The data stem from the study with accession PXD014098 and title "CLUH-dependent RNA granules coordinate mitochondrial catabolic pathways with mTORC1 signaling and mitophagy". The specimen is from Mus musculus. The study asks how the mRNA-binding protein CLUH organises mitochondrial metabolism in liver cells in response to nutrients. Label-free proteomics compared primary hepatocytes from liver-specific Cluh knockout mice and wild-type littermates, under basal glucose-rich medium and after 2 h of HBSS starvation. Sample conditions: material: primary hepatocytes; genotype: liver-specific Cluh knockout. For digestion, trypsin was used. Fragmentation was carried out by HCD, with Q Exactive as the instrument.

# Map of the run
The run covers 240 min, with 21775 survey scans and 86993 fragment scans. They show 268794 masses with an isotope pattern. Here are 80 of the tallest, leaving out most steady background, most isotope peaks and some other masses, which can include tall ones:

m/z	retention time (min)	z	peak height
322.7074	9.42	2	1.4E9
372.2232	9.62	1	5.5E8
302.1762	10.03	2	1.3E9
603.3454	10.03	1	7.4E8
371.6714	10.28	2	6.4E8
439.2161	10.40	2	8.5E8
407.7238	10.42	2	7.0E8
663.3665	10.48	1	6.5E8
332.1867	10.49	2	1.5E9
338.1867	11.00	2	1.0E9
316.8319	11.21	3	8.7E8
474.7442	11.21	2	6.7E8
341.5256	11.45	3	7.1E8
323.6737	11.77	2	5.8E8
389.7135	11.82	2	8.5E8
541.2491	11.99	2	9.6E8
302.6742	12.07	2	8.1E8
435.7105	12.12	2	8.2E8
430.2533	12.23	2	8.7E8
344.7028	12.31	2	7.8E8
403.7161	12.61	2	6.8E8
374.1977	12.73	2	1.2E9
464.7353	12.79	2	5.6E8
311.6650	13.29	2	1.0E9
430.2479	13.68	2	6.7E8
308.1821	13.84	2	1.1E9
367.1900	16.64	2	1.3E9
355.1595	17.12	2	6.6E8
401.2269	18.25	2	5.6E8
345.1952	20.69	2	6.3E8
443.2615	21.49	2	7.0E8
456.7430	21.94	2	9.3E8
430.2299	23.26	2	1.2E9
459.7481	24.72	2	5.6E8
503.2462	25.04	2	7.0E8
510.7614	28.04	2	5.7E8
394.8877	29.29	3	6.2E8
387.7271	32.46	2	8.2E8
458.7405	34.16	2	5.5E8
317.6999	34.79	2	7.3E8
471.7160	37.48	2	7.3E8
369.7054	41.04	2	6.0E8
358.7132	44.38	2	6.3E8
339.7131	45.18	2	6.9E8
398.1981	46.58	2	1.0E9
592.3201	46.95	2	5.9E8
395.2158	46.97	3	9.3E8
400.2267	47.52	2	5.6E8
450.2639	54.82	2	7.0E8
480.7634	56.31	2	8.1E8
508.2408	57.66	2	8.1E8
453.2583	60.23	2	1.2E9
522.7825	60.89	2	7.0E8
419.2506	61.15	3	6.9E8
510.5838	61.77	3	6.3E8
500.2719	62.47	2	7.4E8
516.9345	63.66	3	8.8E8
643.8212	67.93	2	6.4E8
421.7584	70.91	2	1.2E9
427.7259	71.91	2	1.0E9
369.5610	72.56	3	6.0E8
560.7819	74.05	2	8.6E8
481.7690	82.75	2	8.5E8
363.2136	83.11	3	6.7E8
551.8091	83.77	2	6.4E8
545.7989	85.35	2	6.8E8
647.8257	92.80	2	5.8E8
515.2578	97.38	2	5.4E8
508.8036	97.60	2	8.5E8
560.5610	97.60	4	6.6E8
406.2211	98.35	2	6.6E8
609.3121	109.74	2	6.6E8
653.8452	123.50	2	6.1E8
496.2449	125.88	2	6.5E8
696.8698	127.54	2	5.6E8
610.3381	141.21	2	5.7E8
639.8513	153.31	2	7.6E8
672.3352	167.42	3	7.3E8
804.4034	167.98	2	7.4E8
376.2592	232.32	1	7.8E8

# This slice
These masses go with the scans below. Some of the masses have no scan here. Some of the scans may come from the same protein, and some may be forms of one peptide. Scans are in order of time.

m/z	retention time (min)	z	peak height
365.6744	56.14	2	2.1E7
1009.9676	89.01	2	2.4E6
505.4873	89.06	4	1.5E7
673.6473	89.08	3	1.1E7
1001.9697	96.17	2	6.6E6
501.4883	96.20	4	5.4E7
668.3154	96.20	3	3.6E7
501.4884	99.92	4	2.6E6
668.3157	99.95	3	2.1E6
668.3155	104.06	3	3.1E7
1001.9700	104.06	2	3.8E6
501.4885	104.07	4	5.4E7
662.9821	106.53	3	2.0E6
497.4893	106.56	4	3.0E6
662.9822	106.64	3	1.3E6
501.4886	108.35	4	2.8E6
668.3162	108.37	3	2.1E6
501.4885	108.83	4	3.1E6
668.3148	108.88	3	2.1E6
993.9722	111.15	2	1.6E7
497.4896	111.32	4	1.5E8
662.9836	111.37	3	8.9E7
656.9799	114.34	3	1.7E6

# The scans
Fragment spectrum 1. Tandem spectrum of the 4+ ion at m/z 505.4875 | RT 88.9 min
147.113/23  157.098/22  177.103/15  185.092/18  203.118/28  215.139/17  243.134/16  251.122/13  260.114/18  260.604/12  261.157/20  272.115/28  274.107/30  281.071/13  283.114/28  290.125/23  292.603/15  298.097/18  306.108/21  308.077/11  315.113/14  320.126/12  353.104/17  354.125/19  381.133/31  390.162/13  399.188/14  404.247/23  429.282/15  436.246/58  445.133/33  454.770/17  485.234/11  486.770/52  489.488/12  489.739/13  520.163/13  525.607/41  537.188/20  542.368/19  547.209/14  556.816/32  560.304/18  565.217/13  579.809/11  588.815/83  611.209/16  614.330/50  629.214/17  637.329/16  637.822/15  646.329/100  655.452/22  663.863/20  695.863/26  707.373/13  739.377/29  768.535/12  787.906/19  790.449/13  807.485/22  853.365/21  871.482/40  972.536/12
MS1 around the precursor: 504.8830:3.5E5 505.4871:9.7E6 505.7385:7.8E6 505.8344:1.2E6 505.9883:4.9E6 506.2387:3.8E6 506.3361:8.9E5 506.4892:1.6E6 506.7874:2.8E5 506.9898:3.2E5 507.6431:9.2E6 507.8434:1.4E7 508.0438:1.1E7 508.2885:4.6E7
Plausible peptides:
- M[Oxidation]C[Carbamidomethyl]HPSVDGFTPRLPM[Oxidation]NK - 99%
Protein: Carbamoyl-phosphate synthase [ammonia], mitochondrial (Cps1, Q8C196)
Interpreted peaks: {"y1+": 147.113, "int PS-CO": 157.098, "int PS": 185.092, "y2+": 261.157, "int C[Carbamidomethyl]H": 298.097, "b5-H2O++": 306.108, "b2+": 308.077, "b5++": 315.113, "int DGF": 320.126, "b3-CH4SO+": 381.133, "int PSVD": 399.188, "y7-CH4SO++": 404.247, "y7++": 436.246, "b3+": 445.133, "y8-CH4SO++": 454.770, "y8++": 486.770, "prec-CH4SO++++": 489.488, "prec-CH4SO++++ isotope": 489.739, "y14+++": 525.607, "y10-CH4SO++": 556.816, "y9++": 560.304, "b5-CH4SO+": 565.217, "y10-H2O++": 579.809, "y10++": 588.815, "b5-H2O+": 611.209, "y11-CH4SO++": 614.330, "b5+": 629.214, "y11-H2O++": 637.329, "y11++": 646.329, "y12-CH4SO++": 663.863, "y12++": 695.863, "y13++": 739.377, "y14++": 787.906, "y7-CH4SO+": 807.485, "y7+": 871.482, "y8+": 972.536}

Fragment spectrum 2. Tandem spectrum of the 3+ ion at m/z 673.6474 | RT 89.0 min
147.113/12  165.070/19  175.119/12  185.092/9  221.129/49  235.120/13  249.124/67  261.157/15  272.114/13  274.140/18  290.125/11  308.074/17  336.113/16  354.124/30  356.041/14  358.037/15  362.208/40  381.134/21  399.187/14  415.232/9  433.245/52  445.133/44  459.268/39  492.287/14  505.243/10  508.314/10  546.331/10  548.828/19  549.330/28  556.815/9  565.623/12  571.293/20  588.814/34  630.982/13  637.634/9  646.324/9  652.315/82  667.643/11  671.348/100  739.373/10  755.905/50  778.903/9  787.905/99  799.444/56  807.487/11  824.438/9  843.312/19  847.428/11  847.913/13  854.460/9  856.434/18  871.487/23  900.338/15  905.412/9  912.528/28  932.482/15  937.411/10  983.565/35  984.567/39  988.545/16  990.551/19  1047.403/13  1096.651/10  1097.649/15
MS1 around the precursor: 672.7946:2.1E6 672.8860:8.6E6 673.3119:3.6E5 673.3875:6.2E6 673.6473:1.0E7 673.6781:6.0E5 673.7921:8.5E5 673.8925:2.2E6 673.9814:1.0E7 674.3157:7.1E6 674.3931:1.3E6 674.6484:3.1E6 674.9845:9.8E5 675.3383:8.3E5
The same neutral mass as scan 1, in a different charge state and at about the same time. Recurring here: that scan's b3+, y1+, y2+, y7+, y10++, y11++, y13++ and y14++.
Plausible peptides:
- M[Oxidation]C[Carbamidomethyl]HPSVDGFTPRLPM[Oxidation]NK - 99%
Protein: Carbamoyl-phosphate synthase [ammonia], mitochondrial (Cps1, Q8C196)
Interpreted peaks: {"y1+": 147.113, "y2+": 261.157, "b2+": 308.074, "b3-CH4SO+": 381.134, "int PSVD": 399.187, "b3+": 445.133, "y4+": 505.243, "y10-CH4SO++": 556.815, "y15+++": 571.293, "y10++": 588.814, "y11++": 646.324, "prec-CH4SO+++": 652.315, "prec-H2O+++": 667.643, "y13++": 739.373, "y14-CH4SO++": 755.905, "y14-H2O++": 778.903, "y14++": 787.905, "y7-CH4SO+": 807.487, "y15-CH4SO++": 824.438, "b7+": 843.312, "y15-H2O++": 847.428, "y15-NH3++": 847.913, "y7-NH3+": 854.460, "y15++": 856.434, "y7+": 871.487, "b8+": 900.338, "b9+": 1047.403}

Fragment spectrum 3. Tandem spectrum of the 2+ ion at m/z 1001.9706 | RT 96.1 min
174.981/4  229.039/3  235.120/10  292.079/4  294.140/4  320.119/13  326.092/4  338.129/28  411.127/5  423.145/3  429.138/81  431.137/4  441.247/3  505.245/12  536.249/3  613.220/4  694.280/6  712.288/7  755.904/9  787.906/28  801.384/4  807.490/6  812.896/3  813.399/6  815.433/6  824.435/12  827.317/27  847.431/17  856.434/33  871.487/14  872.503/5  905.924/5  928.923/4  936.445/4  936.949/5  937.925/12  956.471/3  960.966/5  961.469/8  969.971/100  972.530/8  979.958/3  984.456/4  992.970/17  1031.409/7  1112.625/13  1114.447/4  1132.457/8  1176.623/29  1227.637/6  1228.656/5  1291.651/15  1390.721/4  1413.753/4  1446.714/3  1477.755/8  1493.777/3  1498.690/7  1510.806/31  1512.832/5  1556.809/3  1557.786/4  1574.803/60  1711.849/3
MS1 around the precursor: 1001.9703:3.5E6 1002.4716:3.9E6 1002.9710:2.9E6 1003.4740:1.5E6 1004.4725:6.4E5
Compared with scan 2, this peptide measures about 15.99 Da lighter. Shared peaks include scan 2's y4+, y7+, y14++ and y15++. Shifted by that mass: scan 2's b2+ to 292.079, b3+ to 429.138, b7+ to 827.317, b9+ to 1031.409.
Plausible peptides:
- MC[Carbamidomethyl]HPSVDGFTPRLPM[Oxidation]NK - 99%
Protein: Carbamoyl-phosphate synthase [ammonia], mitochondrial (Cps1, Q8C196)
Interpreted peaks: {"int HP": 235.120, "b2+": 292.079, "b3-H2O+": 411.127, "b3+": 429.138, "y4-CH4SO+": 441.247, "y4+": 505.245, "b5+": 613.220, "b6-H2O+": 694.280, "b6+": 712.288, "y14-CH4SO++": 755.904, "y14++": 787.906, "y7-CH4SO+": 807.490, "y15-CH4SO++": 824.435, "b7+": 827.317, "y15-H2O++": 847.431, "y15++": 856.434, "y7+": 871.487, "b16++": 928.923, "y16++": 936.445, "y16++ isotope": 936.949, "prec-CH4SO++": 969.971, "y8+": 972.530, "prec-H2O++": 992.970, "b9+": 1031.409, "y10-CH4SO+": 1112.625, "b10-H2O+": 1114.447, "b10+": 1132.457, "y10+": 1176.623, "y11+": 1291.651, "y12+": 1390.721, "y13-CH4SO+": 1413.753, "y13+": 1477.755, "b13+": 1498.690, "y14-CH4SO+": 1510.806, "y14-H2O+": 1556.809, "y14-NH3+": 1557.786, "y14+": 1574.803, "y15+": 1711.849}

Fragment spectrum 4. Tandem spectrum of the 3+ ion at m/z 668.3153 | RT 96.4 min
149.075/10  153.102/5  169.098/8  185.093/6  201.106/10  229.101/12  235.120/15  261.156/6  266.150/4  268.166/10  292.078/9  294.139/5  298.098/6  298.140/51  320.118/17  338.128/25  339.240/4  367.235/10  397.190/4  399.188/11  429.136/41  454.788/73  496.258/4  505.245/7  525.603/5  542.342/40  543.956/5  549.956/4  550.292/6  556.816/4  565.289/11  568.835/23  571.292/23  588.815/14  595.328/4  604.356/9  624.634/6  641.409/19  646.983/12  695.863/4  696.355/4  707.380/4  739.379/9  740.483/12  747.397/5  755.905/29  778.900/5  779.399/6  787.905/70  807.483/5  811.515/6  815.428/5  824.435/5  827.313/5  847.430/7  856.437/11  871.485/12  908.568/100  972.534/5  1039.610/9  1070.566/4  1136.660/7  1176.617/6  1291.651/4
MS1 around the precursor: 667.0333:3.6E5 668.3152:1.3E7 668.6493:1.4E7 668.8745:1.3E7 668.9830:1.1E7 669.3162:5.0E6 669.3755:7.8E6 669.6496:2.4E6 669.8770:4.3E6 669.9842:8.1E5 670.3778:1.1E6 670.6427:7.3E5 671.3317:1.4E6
The same neutral mass as scan 3, at another charge and at about the same time. Shared peaks include scan 3's b7+, y4+, y7+, y8+, y10+, y11+, y14++ and y15++.
Plausible peptides:
- MC[Carbamidomethyl]HPSVDGFTPRLPM[Oxidation]NK - 99%
Protein: Carbamoyl-phosphate synthase [ammonia], mitochondrial (Cps1, Q8C196)
Interpreted peaks: {"y2+": 261.156, "b2+": 292.078, "int PSVD": 399.188, "b3+": 429.136, "y4+": 505.245, "y14+++": 525.603, "y10-CH4SO++": 556.816, "y15+++": 571.292, "y10++": 588.815, "y16+++": 624.634, "prec-CH4SO+++": 646.983, "y12++": 695.863, "y13-CH4SO++": 707.380, "y13++": 739.379, "y14-CH4SO++": 755.905, "y14-H2O++": 778.900, "y14-NH3++": 779.399, "y14++": 787.905, "y7-CH4SO+": 807.483, "y15-CH4SO++": 824.435, "b7+": 827.313, "y15-H2O++": 847.430, "y15++": 856.437, "y7+": 871.485, "y8+": 972.534, "y10+": 1176.617, "y11+": 1291.651}

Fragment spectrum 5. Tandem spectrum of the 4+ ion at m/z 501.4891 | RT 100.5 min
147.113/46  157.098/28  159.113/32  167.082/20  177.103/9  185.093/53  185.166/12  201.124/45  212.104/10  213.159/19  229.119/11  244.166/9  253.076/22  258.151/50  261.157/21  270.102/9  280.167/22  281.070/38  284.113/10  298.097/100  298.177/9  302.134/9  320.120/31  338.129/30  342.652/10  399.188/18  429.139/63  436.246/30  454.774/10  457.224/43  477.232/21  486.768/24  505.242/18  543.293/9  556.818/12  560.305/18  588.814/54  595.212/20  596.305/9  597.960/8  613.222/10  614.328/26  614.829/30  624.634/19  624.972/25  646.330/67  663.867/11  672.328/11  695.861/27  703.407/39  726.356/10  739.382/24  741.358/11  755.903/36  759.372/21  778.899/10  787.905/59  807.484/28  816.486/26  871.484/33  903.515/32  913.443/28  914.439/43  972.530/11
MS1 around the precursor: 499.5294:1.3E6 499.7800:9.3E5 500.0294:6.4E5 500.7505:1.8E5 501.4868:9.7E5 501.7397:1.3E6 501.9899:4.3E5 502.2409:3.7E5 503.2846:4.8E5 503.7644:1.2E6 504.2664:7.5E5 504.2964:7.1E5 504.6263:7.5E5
Same neutral mass as scan 3, at another charge, but 4 min later. Shared peaks include that scan's b3+, b5+, y4+, y7+, y8+ and y14++.
Plausible peptides:
- MC[Carbamidomethyl]HPSVDGFTPRLPM[Oxidation]NK - 99%
Protein: Carbamoyl-phosphate synthase [ammonia], mitochondrial (Cps1, Q8C196)
Interpreted peaks: {"y1+": 147.113, "y2+": 261.157, "int SVD": 302.134, "int PSVD": 399.188, "b3+": 429.139, "y7++": 436.246, "y8++": 486.768, "y4+": 505.242, "y10-CH4SO++": 556.818, "y9++": 560.305, "y10++": 588.814, "b5-H2O+": 595.212, "b5+": 613.222, "y11-CH4SO++": 614.328, "y11-CH4SO++ isotope": 614.829, "y16+++": 624.634, "y16+++ isotope": 624.972, "y11++": 646.330, "y12-CH4SO++": 663.867, "y12++": 695.861, "y13++": 739.382, "y14-CH4SO++": 755.903, "y14-H2O++": 778.899, "y14++": 787.905, "y7-CH4SO+": 807.484, "y7+": 871.484, "y8+": 972.530}

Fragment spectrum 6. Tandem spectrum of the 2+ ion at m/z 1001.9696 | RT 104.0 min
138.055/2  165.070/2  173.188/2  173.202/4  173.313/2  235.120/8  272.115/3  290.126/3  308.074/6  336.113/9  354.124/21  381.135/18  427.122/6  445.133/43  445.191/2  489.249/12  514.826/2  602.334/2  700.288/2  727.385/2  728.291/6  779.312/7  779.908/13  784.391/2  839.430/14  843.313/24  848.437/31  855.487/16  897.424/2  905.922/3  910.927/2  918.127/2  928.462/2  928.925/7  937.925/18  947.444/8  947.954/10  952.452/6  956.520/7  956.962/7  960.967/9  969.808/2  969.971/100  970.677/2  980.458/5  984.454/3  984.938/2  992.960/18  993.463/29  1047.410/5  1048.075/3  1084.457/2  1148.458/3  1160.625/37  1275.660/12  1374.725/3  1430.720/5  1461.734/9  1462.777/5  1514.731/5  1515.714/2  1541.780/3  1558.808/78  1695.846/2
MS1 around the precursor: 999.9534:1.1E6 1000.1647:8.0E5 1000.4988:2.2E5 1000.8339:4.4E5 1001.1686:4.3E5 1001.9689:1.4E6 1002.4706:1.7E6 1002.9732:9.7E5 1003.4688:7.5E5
Against scan 2, this peptide measures about 16.00 Da lighter. Shared peaks include that scan's b2+, b3+, b7+ and b9+. Shifted by that mass, divided by the ion's charge: that scan's y4+ to 489.249, y7+ to 855.487, y14++ to 779.908, y15++ to 848.437.
Plausible peptides:
- M[Oxidation]C[Carbamidomethyl]HPSVDGFTPRLPMNK - 99%
Protein: Carbamoyl-phosphate synthase [ammonia], mitochondrial (Cps1, Q8C196)
Interpreted peaks: {"int HP": 235.120, "b2+": 308.074, "b3-CH4SO+": 381.135, "b3-H2O+": 427.122, "b3+": 445.133, "y4+": 489.249, "y5+": 602.334, "a6+": 700.288, "b6+": 728.291, "b7-CH4SO+": 779.312, "y14++": 779.908, "y15-H2O++": 839.430, "b7+": 843.313, "y15++": 848.437, "y7+": 855.487, "y16++": 928.462, "b16++": 928.925, "prec-CH4SO++": 969.971, "prec-H2O++": 992.960, "prec-NH3++": 993.463, "b9+": 1047.410, "b10-CH4SO+": 1084.457, "b10+": 1148.458, "y10+": 1160.625, "y11+": 1275.660, "y12+": 1374.725, "y13+": 1461.734, "y14-NH3+": 1541.780, "y14+": 1558.808, "y15+": 1695.846}

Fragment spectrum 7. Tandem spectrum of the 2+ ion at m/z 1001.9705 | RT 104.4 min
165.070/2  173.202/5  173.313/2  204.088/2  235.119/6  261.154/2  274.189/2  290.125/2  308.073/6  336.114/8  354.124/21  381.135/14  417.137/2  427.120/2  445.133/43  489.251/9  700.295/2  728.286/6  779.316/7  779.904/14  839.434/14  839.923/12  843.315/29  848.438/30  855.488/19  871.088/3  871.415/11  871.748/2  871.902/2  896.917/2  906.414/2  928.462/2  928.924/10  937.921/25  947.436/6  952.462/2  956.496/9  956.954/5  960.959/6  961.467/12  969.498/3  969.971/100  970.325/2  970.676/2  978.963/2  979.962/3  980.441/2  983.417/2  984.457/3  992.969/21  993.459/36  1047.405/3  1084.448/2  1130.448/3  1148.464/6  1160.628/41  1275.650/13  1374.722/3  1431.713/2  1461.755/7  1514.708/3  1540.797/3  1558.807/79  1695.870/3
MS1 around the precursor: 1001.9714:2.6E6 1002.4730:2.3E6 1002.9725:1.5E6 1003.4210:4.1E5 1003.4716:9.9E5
The same precursor as scan 6 and at about the same time. Shared peaks include that scan's y11+, y12+, y13+, y14+, y14++, y15+, y15++ and y16++.
Plausible peptides:
- M[Oxidation]C[Carbamidomethyl]HPSVDGFTPRLPMNK - 99%
Protein: Carbamoyl-phosphate synthase [ammonia], mitochondrial (Cps1, Q8C196)
Interpreted peaks: {"int HP": 235.119, "y2+": 261.154, "b2+": 308.073, "b3-CH4SO+": 381.135, "a3+": 417.137, "b3-H2O+": 427.120, "b3+": 445.133, "y4+": 489.251, "a6+": 700.295, "b6+": 728.286, "b7-CH4SO+": 779.316, "y14++": 779.904, "y15-H2O++": 839.434, "y15-NH3++": 839.923, "b7+": 843.315, "y15++": 848.438, "y7+": 855.488, "b15++": 871.902, "y16++": 928.462, "b16++": 928.924, "prec-CH4SO++": 969.971, "prec-H2O++": 992.969, "prec-NH3++": 993.459, "b9+": 1047.405, "b10-CH4SO+": 1084.448, "b10-H2O+": 1130.448, "b10+": 1148.464, "y10+": 1160.628, "y11+": 1275.650, "y12+": 1374.722, "y13+": 1461.755, "y14-H2O+": 1540.797, "y14+": 1558.807, "y15+": 1695.870}

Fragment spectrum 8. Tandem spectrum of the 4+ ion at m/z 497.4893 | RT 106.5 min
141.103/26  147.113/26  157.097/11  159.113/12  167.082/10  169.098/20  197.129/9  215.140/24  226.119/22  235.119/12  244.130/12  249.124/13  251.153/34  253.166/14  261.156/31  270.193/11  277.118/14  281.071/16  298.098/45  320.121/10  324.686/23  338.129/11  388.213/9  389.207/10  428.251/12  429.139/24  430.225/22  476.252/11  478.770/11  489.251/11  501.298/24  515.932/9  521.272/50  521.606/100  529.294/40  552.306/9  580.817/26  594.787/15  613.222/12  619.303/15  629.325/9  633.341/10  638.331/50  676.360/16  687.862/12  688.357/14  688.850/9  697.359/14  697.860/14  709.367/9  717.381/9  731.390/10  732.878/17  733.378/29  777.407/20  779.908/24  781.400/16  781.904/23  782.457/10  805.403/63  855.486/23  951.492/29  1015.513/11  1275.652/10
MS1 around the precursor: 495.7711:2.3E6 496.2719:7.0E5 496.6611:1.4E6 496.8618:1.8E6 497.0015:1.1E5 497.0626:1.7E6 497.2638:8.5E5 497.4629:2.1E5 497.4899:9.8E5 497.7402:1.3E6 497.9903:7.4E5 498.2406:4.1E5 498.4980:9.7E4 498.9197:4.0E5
Relative to scan 4, the neutral mass is about 16.00 Da lighter. Shared peaks include scan 4's b3+ and y2+. Shifted by that mass, divided by the ion's charge: that scan's y4+ to 489.251, y7+ to 855.486, y10++ to 580.817, y11+ to 1275.652, y12++ to 687.862.
Plausible peptides:
- MC[Carbamidomethyl]HPSVDGFTPRLPMNK - 99%
Protein: Carbamoyl-phosphate synthase [ammonia], mitochondrial (Cps1, Q8C196)
Interpreted peaks: {"y1+": 147.113, "y2-NH3+": 244.130, "y2+": 261.156, "y7++": 428.251, "b3+": 429.139, "y8++": 478.770, "y4+": 489.251, "y9++": 552.306, "y10++": 580.817, "b5+": 613.222, "y16+++": 619.303, "y11-H2O++": 629.325, "y11++": 638.331, "y12++": 687.862, "y14++": 779.908, "y7+": 855.486, "y11+": 1275.652}
Probably co-isolated: LRC[Carbamidomethyl]VFELPAENAKPHDVEINK (5+, m/z 496.66): b2+ 270.193, b3+ 430.225, b4+ 529.294, b5+ 676.360, y6+ 717.381, b6+ 805.403, y8+ 951.492

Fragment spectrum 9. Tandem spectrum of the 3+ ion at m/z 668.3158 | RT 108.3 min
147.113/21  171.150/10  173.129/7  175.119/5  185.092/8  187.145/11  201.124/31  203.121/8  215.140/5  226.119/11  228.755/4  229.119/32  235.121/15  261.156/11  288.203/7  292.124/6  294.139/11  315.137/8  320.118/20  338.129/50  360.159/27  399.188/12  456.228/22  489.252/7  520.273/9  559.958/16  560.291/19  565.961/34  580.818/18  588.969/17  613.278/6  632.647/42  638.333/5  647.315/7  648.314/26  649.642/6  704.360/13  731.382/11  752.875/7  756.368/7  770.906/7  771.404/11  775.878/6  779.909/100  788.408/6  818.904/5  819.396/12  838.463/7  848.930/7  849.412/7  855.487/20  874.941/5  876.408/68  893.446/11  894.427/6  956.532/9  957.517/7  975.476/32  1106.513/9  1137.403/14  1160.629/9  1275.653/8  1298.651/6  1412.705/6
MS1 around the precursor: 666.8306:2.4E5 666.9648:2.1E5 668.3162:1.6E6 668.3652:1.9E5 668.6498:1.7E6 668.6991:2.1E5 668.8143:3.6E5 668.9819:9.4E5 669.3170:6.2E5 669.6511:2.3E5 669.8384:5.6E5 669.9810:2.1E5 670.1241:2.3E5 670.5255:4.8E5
Same neutral mass as scan 7, in a different charge state, but 4 min later. Shared peaks include scan 7's y2+, y4+, y7+, y10+, y11+ and y14++.
Plausible peptides:
- M[Oxidation]C[Carbamidomethyl]HPSVDGFTPRLPMNK - 99%
Protein: Carbamoyl-phosphate synthase [ammonia], mitochondrial (Cps1, Q8C196)
Interpreted peaks: {"y1+": 147.113, "y2+": 261.156, "int PSVD": 399.188, "int LPMN": 456.228, "y4+": 489.252, "y14+++": 520.273, "y15+++": 565.961, "y10++": 580.818, "y11++": 638.333, "y13++": 731.382, "y14-H2O++": 770.906, "y14-NH3++": 771.404, "y14++": 779.909, "y7-NH3+": 838.463, "y7+": 855.487, "y8+": 956.532, "y10+": 1160.629, "y11+": 1275.653}

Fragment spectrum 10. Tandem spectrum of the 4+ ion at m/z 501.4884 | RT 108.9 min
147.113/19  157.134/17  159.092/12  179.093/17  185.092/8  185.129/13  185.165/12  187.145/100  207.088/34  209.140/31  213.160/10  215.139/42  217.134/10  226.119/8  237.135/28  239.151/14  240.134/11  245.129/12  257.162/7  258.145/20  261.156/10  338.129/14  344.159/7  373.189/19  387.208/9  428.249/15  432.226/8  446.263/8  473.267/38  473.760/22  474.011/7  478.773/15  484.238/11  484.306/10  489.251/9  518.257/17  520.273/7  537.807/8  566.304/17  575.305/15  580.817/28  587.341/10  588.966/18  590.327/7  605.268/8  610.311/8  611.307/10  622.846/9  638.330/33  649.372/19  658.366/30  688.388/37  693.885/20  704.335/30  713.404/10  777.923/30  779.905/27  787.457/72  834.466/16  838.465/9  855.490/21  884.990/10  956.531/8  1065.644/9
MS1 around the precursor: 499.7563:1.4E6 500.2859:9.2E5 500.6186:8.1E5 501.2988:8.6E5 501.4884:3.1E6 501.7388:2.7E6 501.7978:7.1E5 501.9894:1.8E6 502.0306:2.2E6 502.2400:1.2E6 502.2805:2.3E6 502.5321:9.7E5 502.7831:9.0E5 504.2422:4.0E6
The same neutral mass as scan 6, at another charge, but 5 min later. Shared peaks include scan 6's y4+, y7+ and y14++.
Plausible peptides:
- M[Oxidation]C[Carbamidomethyl]HPSVDGFTPRLPMNK - 99%
Protein: Carbamoyl-phosphate synthase [ammonia], mitochondrial (Cps1, Q8C196)
Interpreted peaks: {"y1+": 147.113, "y4++": 245.129, "y2+": 261.156, "y7++": 428.249, "y8++": 478.773, "y4+": 489.251, "y14+++": 520.273, "y10++": 580.817, "y11++": 638.330, "y14++": 779.905, "y7-NH3+": 838.465, "y7+": 855.490, "y8+": 956.531}
Probably co-isolated: TLVLEGLEK (2+, m/z 501.30): b2+ 215.139, y4+ 446.263, y5+ 575.305, y6+ 688.388, y7+ 787.457

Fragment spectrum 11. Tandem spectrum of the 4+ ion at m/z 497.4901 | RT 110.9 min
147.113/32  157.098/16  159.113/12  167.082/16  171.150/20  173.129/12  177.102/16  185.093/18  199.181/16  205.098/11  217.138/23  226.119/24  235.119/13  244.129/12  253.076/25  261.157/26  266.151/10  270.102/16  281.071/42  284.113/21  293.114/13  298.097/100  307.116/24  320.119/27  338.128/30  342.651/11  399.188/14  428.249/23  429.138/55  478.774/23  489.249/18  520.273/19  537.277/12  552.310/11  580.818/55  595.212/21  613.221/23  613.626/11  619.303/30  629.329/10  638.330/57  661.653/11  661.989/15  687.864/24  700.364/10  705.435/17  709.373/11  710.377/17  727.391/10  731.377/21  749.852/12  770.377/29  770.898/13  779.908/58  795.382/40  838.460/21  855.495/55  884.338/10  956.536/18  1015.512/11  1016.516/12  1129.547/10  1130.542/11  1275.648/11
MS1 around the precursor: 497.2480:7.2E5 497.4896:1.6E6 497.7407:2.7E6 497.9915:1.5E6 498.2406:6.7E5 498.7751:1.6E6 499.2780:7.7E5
The same precursor as scan 8, but 4 min later. The peaks in common include scan 8's y8++, y9++, y10++, y11+, y11++, y12++, y14++ and y16+++.
Plausible peptides:
- MC[Carbamidomethyl]HPSVDGFTPRLPMNK - 99%
Protein: Carbamoyl-phosphate synthase [ammonia], mitochondrial (Cps1, Q8C196)
Interpreted peaks: {"y1+": 147.113, "int PS-CO": 157.098, "int PS-H2O": 167.082, "int GF-CO": 177.102, "int PS": 185.093, "int GF": 205.098, "int HP": 235.119, "y2-NH3+": 244.129, "y2+": 261.157, "int C[Carbamidomethyl]H-CO": 270.102, "int C[Carbamidomethyl]H": 298.097, "b5++": 307.116, "int PSVD": 399.188, "y7++": 428.249, "b3+": 429.138, "y8++": 478.774, "y4+": 489.249, "y14+++": 520.273, "y9++": 552.310, "y10++": 580.818, "b5-H2O+": 595.212, "b5+": 613.221, "y16+++": 619.303, "y11-H2O++": 629.329, "y11++": 638.330, "y12++": 687.864, "y13++": 731.377, "b13++": 749.852, "y14-H2O++": 770.898, "y14++": 779.908, "y7-NH3+": 838.460, "y7+": 855.495, "b8+": 884.338, "y8+": 956.536, "y11+": 1275.648}

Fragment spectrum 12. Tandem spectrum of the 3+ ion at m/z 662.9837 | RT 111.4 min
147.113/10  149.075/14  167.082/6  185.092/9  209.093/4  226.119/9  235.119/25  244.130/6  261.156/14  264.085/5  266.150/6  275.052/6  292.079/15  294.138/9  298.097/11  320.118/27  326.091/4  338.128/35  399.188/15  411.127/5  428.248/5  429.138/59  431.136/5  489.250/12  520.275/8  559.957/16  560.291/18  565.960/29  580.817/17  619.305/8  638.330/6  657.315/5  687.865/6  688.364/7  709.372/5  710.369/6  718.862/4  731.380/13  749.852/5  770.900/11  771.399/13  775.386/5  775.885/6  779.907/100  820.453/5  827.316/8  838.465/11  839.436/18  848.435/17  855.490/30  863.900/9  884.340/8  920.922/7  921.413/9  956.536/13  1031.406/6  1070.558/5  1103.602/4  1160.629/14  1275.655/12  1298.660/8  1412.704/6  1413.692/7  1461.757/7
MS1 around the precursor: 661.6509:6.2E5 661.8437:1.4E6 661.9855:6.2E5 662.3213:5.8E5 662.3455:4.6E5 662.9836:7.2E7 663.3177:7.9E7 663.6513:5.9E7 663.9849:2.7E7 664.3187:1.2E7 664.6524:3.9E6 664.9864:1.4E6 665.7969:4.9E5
Same neutral mass as scan 8, at another charge, but 5 min later. Shared peaks include that scan's y7+, y7++, y10++, y11+, y11++, y12++, y14++ and y16+++.
Plausible peptides:
- MC[Carbamidomethyl]HPSVDGFTPRLPMNK - 99%
Protein: Carbamoyl-phosphate synthase [ammonia], mitochondrial (Cps1, Q8C196)
Interpreted peaks: {"y1+": 147.113, "int PS-H2O": 167.082, "int PS": 185.092, "int HP": 235.119, "y2-NH3+": 244.130, "y2+": 261.156, "a2+": 264.085, "b2+": 292.079, "int C[Carbamidomethyl]H": 298.097, "int PSVD": 399.188, "b3-H2O+": 411.127, "y7++": 428.248, "b3+": 429.138, "y4+": 489.250, "y14+++": 520.275, "y15+++": 565.960, "y10++": 580.817, "y16+++": 619.305, "y11++": 638.330, "prec-NH3+++": 657.315, "y12++": 687.865, "y12++ isotope": 688.364, "y13++": 731.380, "b13++": 749.852, "y14-H2O++": 770.900, "y14-NH3++": 771.399, "y14++": 779.907, "b7+": 827.316, "y7-NH3+": 838.465, "y15-H2O++": 839.436, "y15++": 848.435, "y7+": 855.490, "b15++": 863.900, "b8+": 884.340, "b16++": 920.922, "y8+": 956.536, "b9+": 1031.406, "y9+": 1103.602, "y10+": 1160.629, "y11+": 1275.655, "y13+": 1461.757}

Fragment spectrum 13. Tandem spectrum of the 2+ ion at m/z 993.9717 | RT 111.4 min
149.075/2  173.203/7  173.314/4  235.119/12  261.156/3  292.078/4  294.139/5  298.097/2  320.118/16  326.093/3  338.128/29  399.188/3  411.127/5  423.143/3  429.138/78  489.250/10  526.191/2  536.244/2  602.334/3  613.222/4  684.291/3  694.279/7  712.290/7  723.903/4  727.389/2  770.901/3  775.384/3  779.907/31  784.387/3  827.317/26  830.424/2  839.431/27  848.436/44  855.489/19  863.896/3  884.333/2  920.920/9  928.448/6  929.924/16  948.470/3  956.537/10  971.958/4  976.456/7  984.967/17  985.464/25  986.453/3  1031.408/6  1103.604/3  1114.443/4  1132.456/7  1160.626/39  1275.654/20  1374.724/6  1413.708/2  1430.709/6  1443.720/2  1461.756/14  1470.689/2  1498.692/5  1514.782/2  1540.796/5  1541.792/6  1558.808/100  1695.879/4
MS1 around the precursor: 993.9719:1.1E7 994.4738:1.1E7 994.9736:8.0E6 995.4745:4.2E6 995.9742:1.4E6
The same neutral mass as scan 12, at another charge and at about the same time. Shared peaks include scan 12's y7+, y8+, y9+, y10+, y11+, y13+, y14++ and y15++.
Plausible peptides:
- MC[Carbamidomethyl]HPSVDGFTPRLPMNK - 99%
Protein: Carbamoyl-phosphate synthase [ammonia], mitochondrial (Cps1, Q8C196)
Interpreted peaks: {"int HP": 235.119, "y2+": 261.156, "b2+": 292.078, "int C[Carbamidomethyl]H": 298.097, "int PSVD": 399.188, "b3-H2O+": 411.127, "b3+": 429.138, "y4+": 489.250, "b4+": 526.191, "y5+": 602.334, "b5+": 613.222, "a6+": 684.291, "b6-H2O+": 694.279, "b6+": 712.290, "y14-H2O++": 770.901, "y14++": 779.907, "b7+": 827.317, "y15-H2O++": 839.431, "y15++": 848.436, "y7+": 855.489, "b15++": 863.896, "b8+": 884.333, "b16++": 920.920, "y16++": 928.448, "y8+": 956.537, "prec-H2O++": 984.967, "prec-NH3++": 985.464, "b9+": 1031.408, "y9+": 1103.604, "b10-H2O+": 1114.443, "b10+": 1132.456, "y10+": 1160.626, "y11+": 1275.654, "y12+": 1374.724, "y13+": 1461.756, "b13+": 1498.692, "y14-H2O+": 1540.796, "y14-NH3+": 1541.792, "y14+": 1558.808, "y15+": 1695.879}

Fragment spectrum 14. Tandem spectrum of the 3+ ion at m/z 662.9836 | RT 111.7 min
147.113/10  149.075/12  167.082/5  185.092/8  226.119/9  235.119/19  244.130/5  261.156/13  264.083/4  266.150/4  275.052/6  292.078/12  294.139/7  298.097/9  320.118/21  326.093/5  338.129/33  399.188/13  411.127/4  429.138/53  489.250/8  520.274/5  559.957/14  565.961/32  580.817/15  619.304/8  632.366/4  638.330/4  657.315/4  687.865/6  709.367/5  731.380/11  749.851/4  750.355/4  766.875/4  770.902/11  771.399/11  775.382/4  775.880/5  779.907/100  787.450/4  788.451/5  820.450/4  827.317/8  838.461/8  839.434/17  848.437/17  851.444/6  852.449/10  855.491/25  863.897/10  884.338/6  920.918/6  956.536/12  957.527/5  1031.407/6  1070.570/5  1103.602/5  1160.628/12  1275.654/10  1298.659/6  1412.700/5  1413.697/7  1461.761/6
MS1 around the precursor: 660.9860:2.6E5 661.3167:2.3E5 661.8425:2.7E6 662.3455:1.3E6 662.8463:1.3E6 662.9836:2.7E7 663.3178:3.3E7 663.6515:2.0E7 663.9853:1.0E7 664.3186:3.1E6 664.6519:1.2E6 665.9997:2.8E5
The same neutral mass as scan 13, in a different charge state and at about the same time. Recurring here: scan 13's y7+, y8+, y9+, y10+, y11+, y13+, y14++ and y15++.
Plausible peptides:
- MC[Carbamidomethyl]HPSVDGFTPRLPMNK - 99%
Protein: Carbamoyl-phosphate synthase [ammonia], mitochondrial (Cps1, Q8C196)
Interpreted peaks: {"y1+": 147.113, "int PS-H2O": 167.082, "int PS": 185.092, "int HP": 235.119, "y2-NH3+": 244.130, "y2+": 261.156, "a2+": 264.083, "b2+": 292.078, "int C[Carbamidomethyl]H": 298.097, "int PSVD": 399.188, "b3-H2O+": 411.127, "b3+": 429.138, "y4+": 489.250, "y14+++": 520.274, "y15+++": 565.961, "y10++": 580.817, "y16+++": 619.304, "y11++": 638.330, "prec-NH3+++": 657.315, "y12++": 687.865, "y13++": 731.380, "b13++": 749.851, "b13++ isotope": 750.355, "y14-H2O++": 770.902, "y14-NH3++": 771.399, "y14++": 779.907, "b7+": 827.317, "y7-NH3+": 838.461, "y15-H2O++": 839.434, "y15++": 848.437, "y7+": 855.491, "b15++": 863.897, "b8+": 884.338, "b16++": 920.918, "y8+": 956.536, "b9+": 1031.407, "y9+": 1103.602, "y10+": 1160.628, "y11+": 1275.654, "y13+": 1461.761}

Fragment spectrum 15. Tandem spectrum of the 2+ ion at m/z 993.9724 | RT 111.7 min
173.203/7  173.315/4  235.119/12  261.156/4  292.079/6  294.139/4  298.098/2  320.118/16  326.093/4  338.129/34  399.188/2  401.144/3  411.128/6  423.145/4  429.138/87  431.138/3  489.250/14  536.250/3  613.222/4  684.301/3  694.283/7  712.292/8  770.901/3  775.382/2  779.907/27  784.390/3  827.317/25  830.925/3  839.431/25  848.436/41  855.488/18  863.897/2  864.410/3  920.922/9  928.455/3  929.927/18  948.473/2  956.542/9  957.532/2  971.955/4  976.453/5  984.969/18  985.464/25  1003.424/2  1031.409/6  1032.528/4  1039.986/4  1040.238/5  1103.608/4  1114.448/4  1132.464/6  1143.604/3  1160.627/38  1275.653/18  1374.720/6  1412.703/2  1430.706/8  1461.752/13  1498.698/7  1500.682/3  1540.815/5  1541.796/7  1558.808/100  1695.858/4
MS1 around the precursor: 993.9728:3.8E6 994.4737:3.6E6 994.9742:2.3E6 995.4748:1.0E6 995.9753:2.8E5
Same neutral mass as scan 12, in a different charge state and at about the same time. Recurring here: that scan's y7+, y8+, y9+, y10+, y11+, y13+, y14++ and y15++.
Plausible peptides:
- MC[Carbamidomethyl]HPSVDGFTPRLPMNK - 99%
Protein: Carbamoyl-phosphate synthase [ammonia], mitochondrial (Cps1, Q8C196)
Interpreted peaks: {"int HP": 235.119, "y2+": 261.156, "b2+": 292.079, "int C[Carbamidomethyl]H": 298.098, "int PSVD": 399.188, "a3+": 401.144, "b3-H2O+": 411.128, "b3+": 429.138, "y4+": 489.250, "b5+": 613.222, "b12-H2O++": 684.301, "b6-H2O+": 694.283, "b6+": 712.292, "y14-H2O++": 770.901, "y14++": 779.907, "b7+": 827.317, "y15-H2O++": 839.431, "y15++": 848.436, "y7+": 855.488, "b15++": 863.897, "b16++": 920.922, "y16++": 928.455, "y8+": 956.542, "prec-H2O++": 984.969, "prec-NH3++": 985.464, "b9+": 1031.409, "y9+": 1103.608, "b10-H2O+": 1114.448, "b10+": 1132.464, "y10-NH3+": 1143.604, "y10+": 1160.627, "y11+": 1275.653, "y12+": 1374.720, "y13+": 1461.752, "b13+": 1498.698, "y14+": 1558.808, "y15+": 1695.858}

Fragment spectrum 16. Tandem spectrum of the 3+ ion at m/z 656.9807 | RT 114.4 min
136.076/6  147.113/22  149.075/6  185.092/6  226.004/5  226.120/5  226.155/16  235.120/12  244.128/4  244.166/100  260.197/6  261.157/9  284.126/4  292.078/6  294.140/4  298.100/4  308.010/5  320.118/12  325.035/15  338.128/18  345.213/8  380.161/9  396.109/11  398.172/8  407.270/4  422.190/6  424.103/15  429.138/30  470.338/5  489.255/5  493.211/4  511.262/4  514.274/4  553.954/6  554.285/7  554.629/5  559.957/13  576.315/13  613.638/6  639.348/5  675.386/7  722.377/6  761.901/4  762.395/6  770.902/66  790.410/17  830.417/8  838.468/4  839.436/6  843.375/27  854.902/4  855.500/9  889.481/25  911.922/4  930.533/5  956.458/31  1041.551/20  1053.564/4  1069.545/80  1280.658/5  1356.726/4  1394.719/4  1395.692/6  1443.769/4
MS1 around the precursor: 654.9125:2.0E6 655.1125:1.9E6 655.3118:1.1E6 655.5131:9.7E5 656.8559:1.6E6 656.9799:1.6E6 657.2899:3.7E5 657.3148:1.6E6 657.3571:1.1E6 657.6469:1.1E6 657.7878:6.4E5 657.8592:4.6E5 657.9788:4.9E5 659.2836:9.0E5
Relative to scan 8, the neutral mass is about 18.01 Da lighter. Recurring here: that scan's b3+, y1+, y2+, y4+ and y7+. Moved by the same mass, divided by the ion's charge: that scan's y14++ to 770.902.
Plausible peptides:
- MC[Carbamidomethyl]HPSVD[Dehydrated]GFTPRLPMNK - 55%
- MC[Carbamidomethyl]HPSVDGFT[Dehydrated]PRLPMNK - 20%
- MC[Carbamidomethyl]HPS[Dehydrated]VDGFTPRLPMNK - 10%
- something unlisted - 15%
Protein: Carbamoyl-phosphate synthase [ammonia], mitochondrial (Cps1, Q8C196)
Interpreted peaks, assuming the first: {"y1+": 147.113, "y2-NH3+": 244.128, "y2+": 261.157, "int SVD[Dehydrated]": 284.126, "b2+": 292.078, "b3+": 429.138, "y4+": 489.255, "y14+++": 514.274, "y15+++": 559.957, "y13++": 722.377, "y14-H2O++": 761.901, "y14-NH3++": 762.395, "y14++": 770.902, "y15-H2O++": 830.417, "y7-NH3+": 838.468, "y15++": 839.436, "b15++": 854.902, "y7+": 855.500, "b16++": 911.922, "y12+": 1356.726, "y13+": 1443.769}

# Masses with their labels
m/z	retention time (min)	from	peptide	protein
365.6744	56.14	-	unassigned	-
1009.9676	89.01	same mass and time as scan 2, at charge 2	M[Oxidation]C[Carbamidomethyl]HPSVDGFTPRLPM[Oxidation]NK	Cps1
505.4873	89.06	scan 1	M[Oxidation]C[Carbamidomethyl]HPSVDGFTPRLPM[Oxidation]NK	Cps1
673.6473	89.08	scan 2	M[Oxidation]C[Carbamidomethyl]HPSVDGFTPRLPM[Oxidation]NK	Cps1
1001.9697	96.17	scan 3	MC[Carbamidomethyl]HPSVDGFTPRLPM[Oxidation]NK	Cps1
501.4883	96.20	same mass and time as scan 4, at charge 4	MC[Carbamidomethyl]HPSVDGFTPRLPM[Oxidation]NK	Cps1
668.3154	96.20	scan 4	MC[Carbamidomethyl]HPSVDGFTPRLPM[Oxidation]NK	Cps1
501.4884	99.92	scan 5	MC[Carbamidomethyl]HPSVDGFTPRLPM[Oxidation]NK	Cps1
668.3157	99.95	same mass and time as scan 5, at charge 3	MC[Carbamidomethyl]HPSVDGFTPRLPM[Oxidation]NK	Cps1
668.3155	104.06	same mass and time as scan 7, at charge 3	M[Oxidation]C[Carbamidomethyl]HPSVDGFTPRLPMNK	Cps1
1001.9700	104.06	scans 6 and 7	M[Oxidation]C[Carbamidomethyl]HPSVDGFTPRLPMNK	Cps1
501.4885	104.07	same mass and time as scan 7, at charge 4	M[Oxidation]C[Carbamidomethyl]HPSVDGFTPRLPMNK	Cps1
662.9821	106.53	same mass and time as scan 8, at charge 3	MC[Carbamidomethyl]HPSVDGFTPRLPMNK	Cps1
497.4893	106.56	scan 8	MC[Carbamidomethyl]HPSVDGFTPRLPMNK	Cps1
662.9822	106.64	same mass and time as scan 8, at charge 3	MC[Carbamidomethyl]HPSVDGFTPRLPMNK	Cps1
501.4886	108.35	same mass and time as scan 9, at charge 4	M[Oxidation]C[Carbamidomethyl]HPSVDGFTPRLPMNK	Cps1
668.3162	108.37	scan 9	M[Oxidation]C[Carbamidomethyl]HPSVDGFTPRLPMNK	Cps1
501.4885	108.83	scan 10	M[Oxidation]C[Carbamidomethyl]HPSVDGFTPRLPMNK	Cps1
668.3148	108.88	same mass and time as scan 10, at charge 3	M[Oxidation]C[Carbamidomethyl]HPSVDGFTPRLPMNK	Cps1
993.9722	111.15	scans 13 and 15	MC[Carbamidomethyl]HPSVDGFTPRLPMNK	Cps1
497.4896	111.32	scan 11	MC[Carbamidomethyl]HPSVDGFTPRLPMNK	Cps1
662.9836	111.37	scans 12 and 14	MC[Carbamidomethyl]HPSVDGFTPRLPMNK	Cps1
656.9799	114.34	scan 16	MC[Carbamidomethyl]HPSVD[Dehydrated]GFTPRLPMNK (site uncertain)	Cps1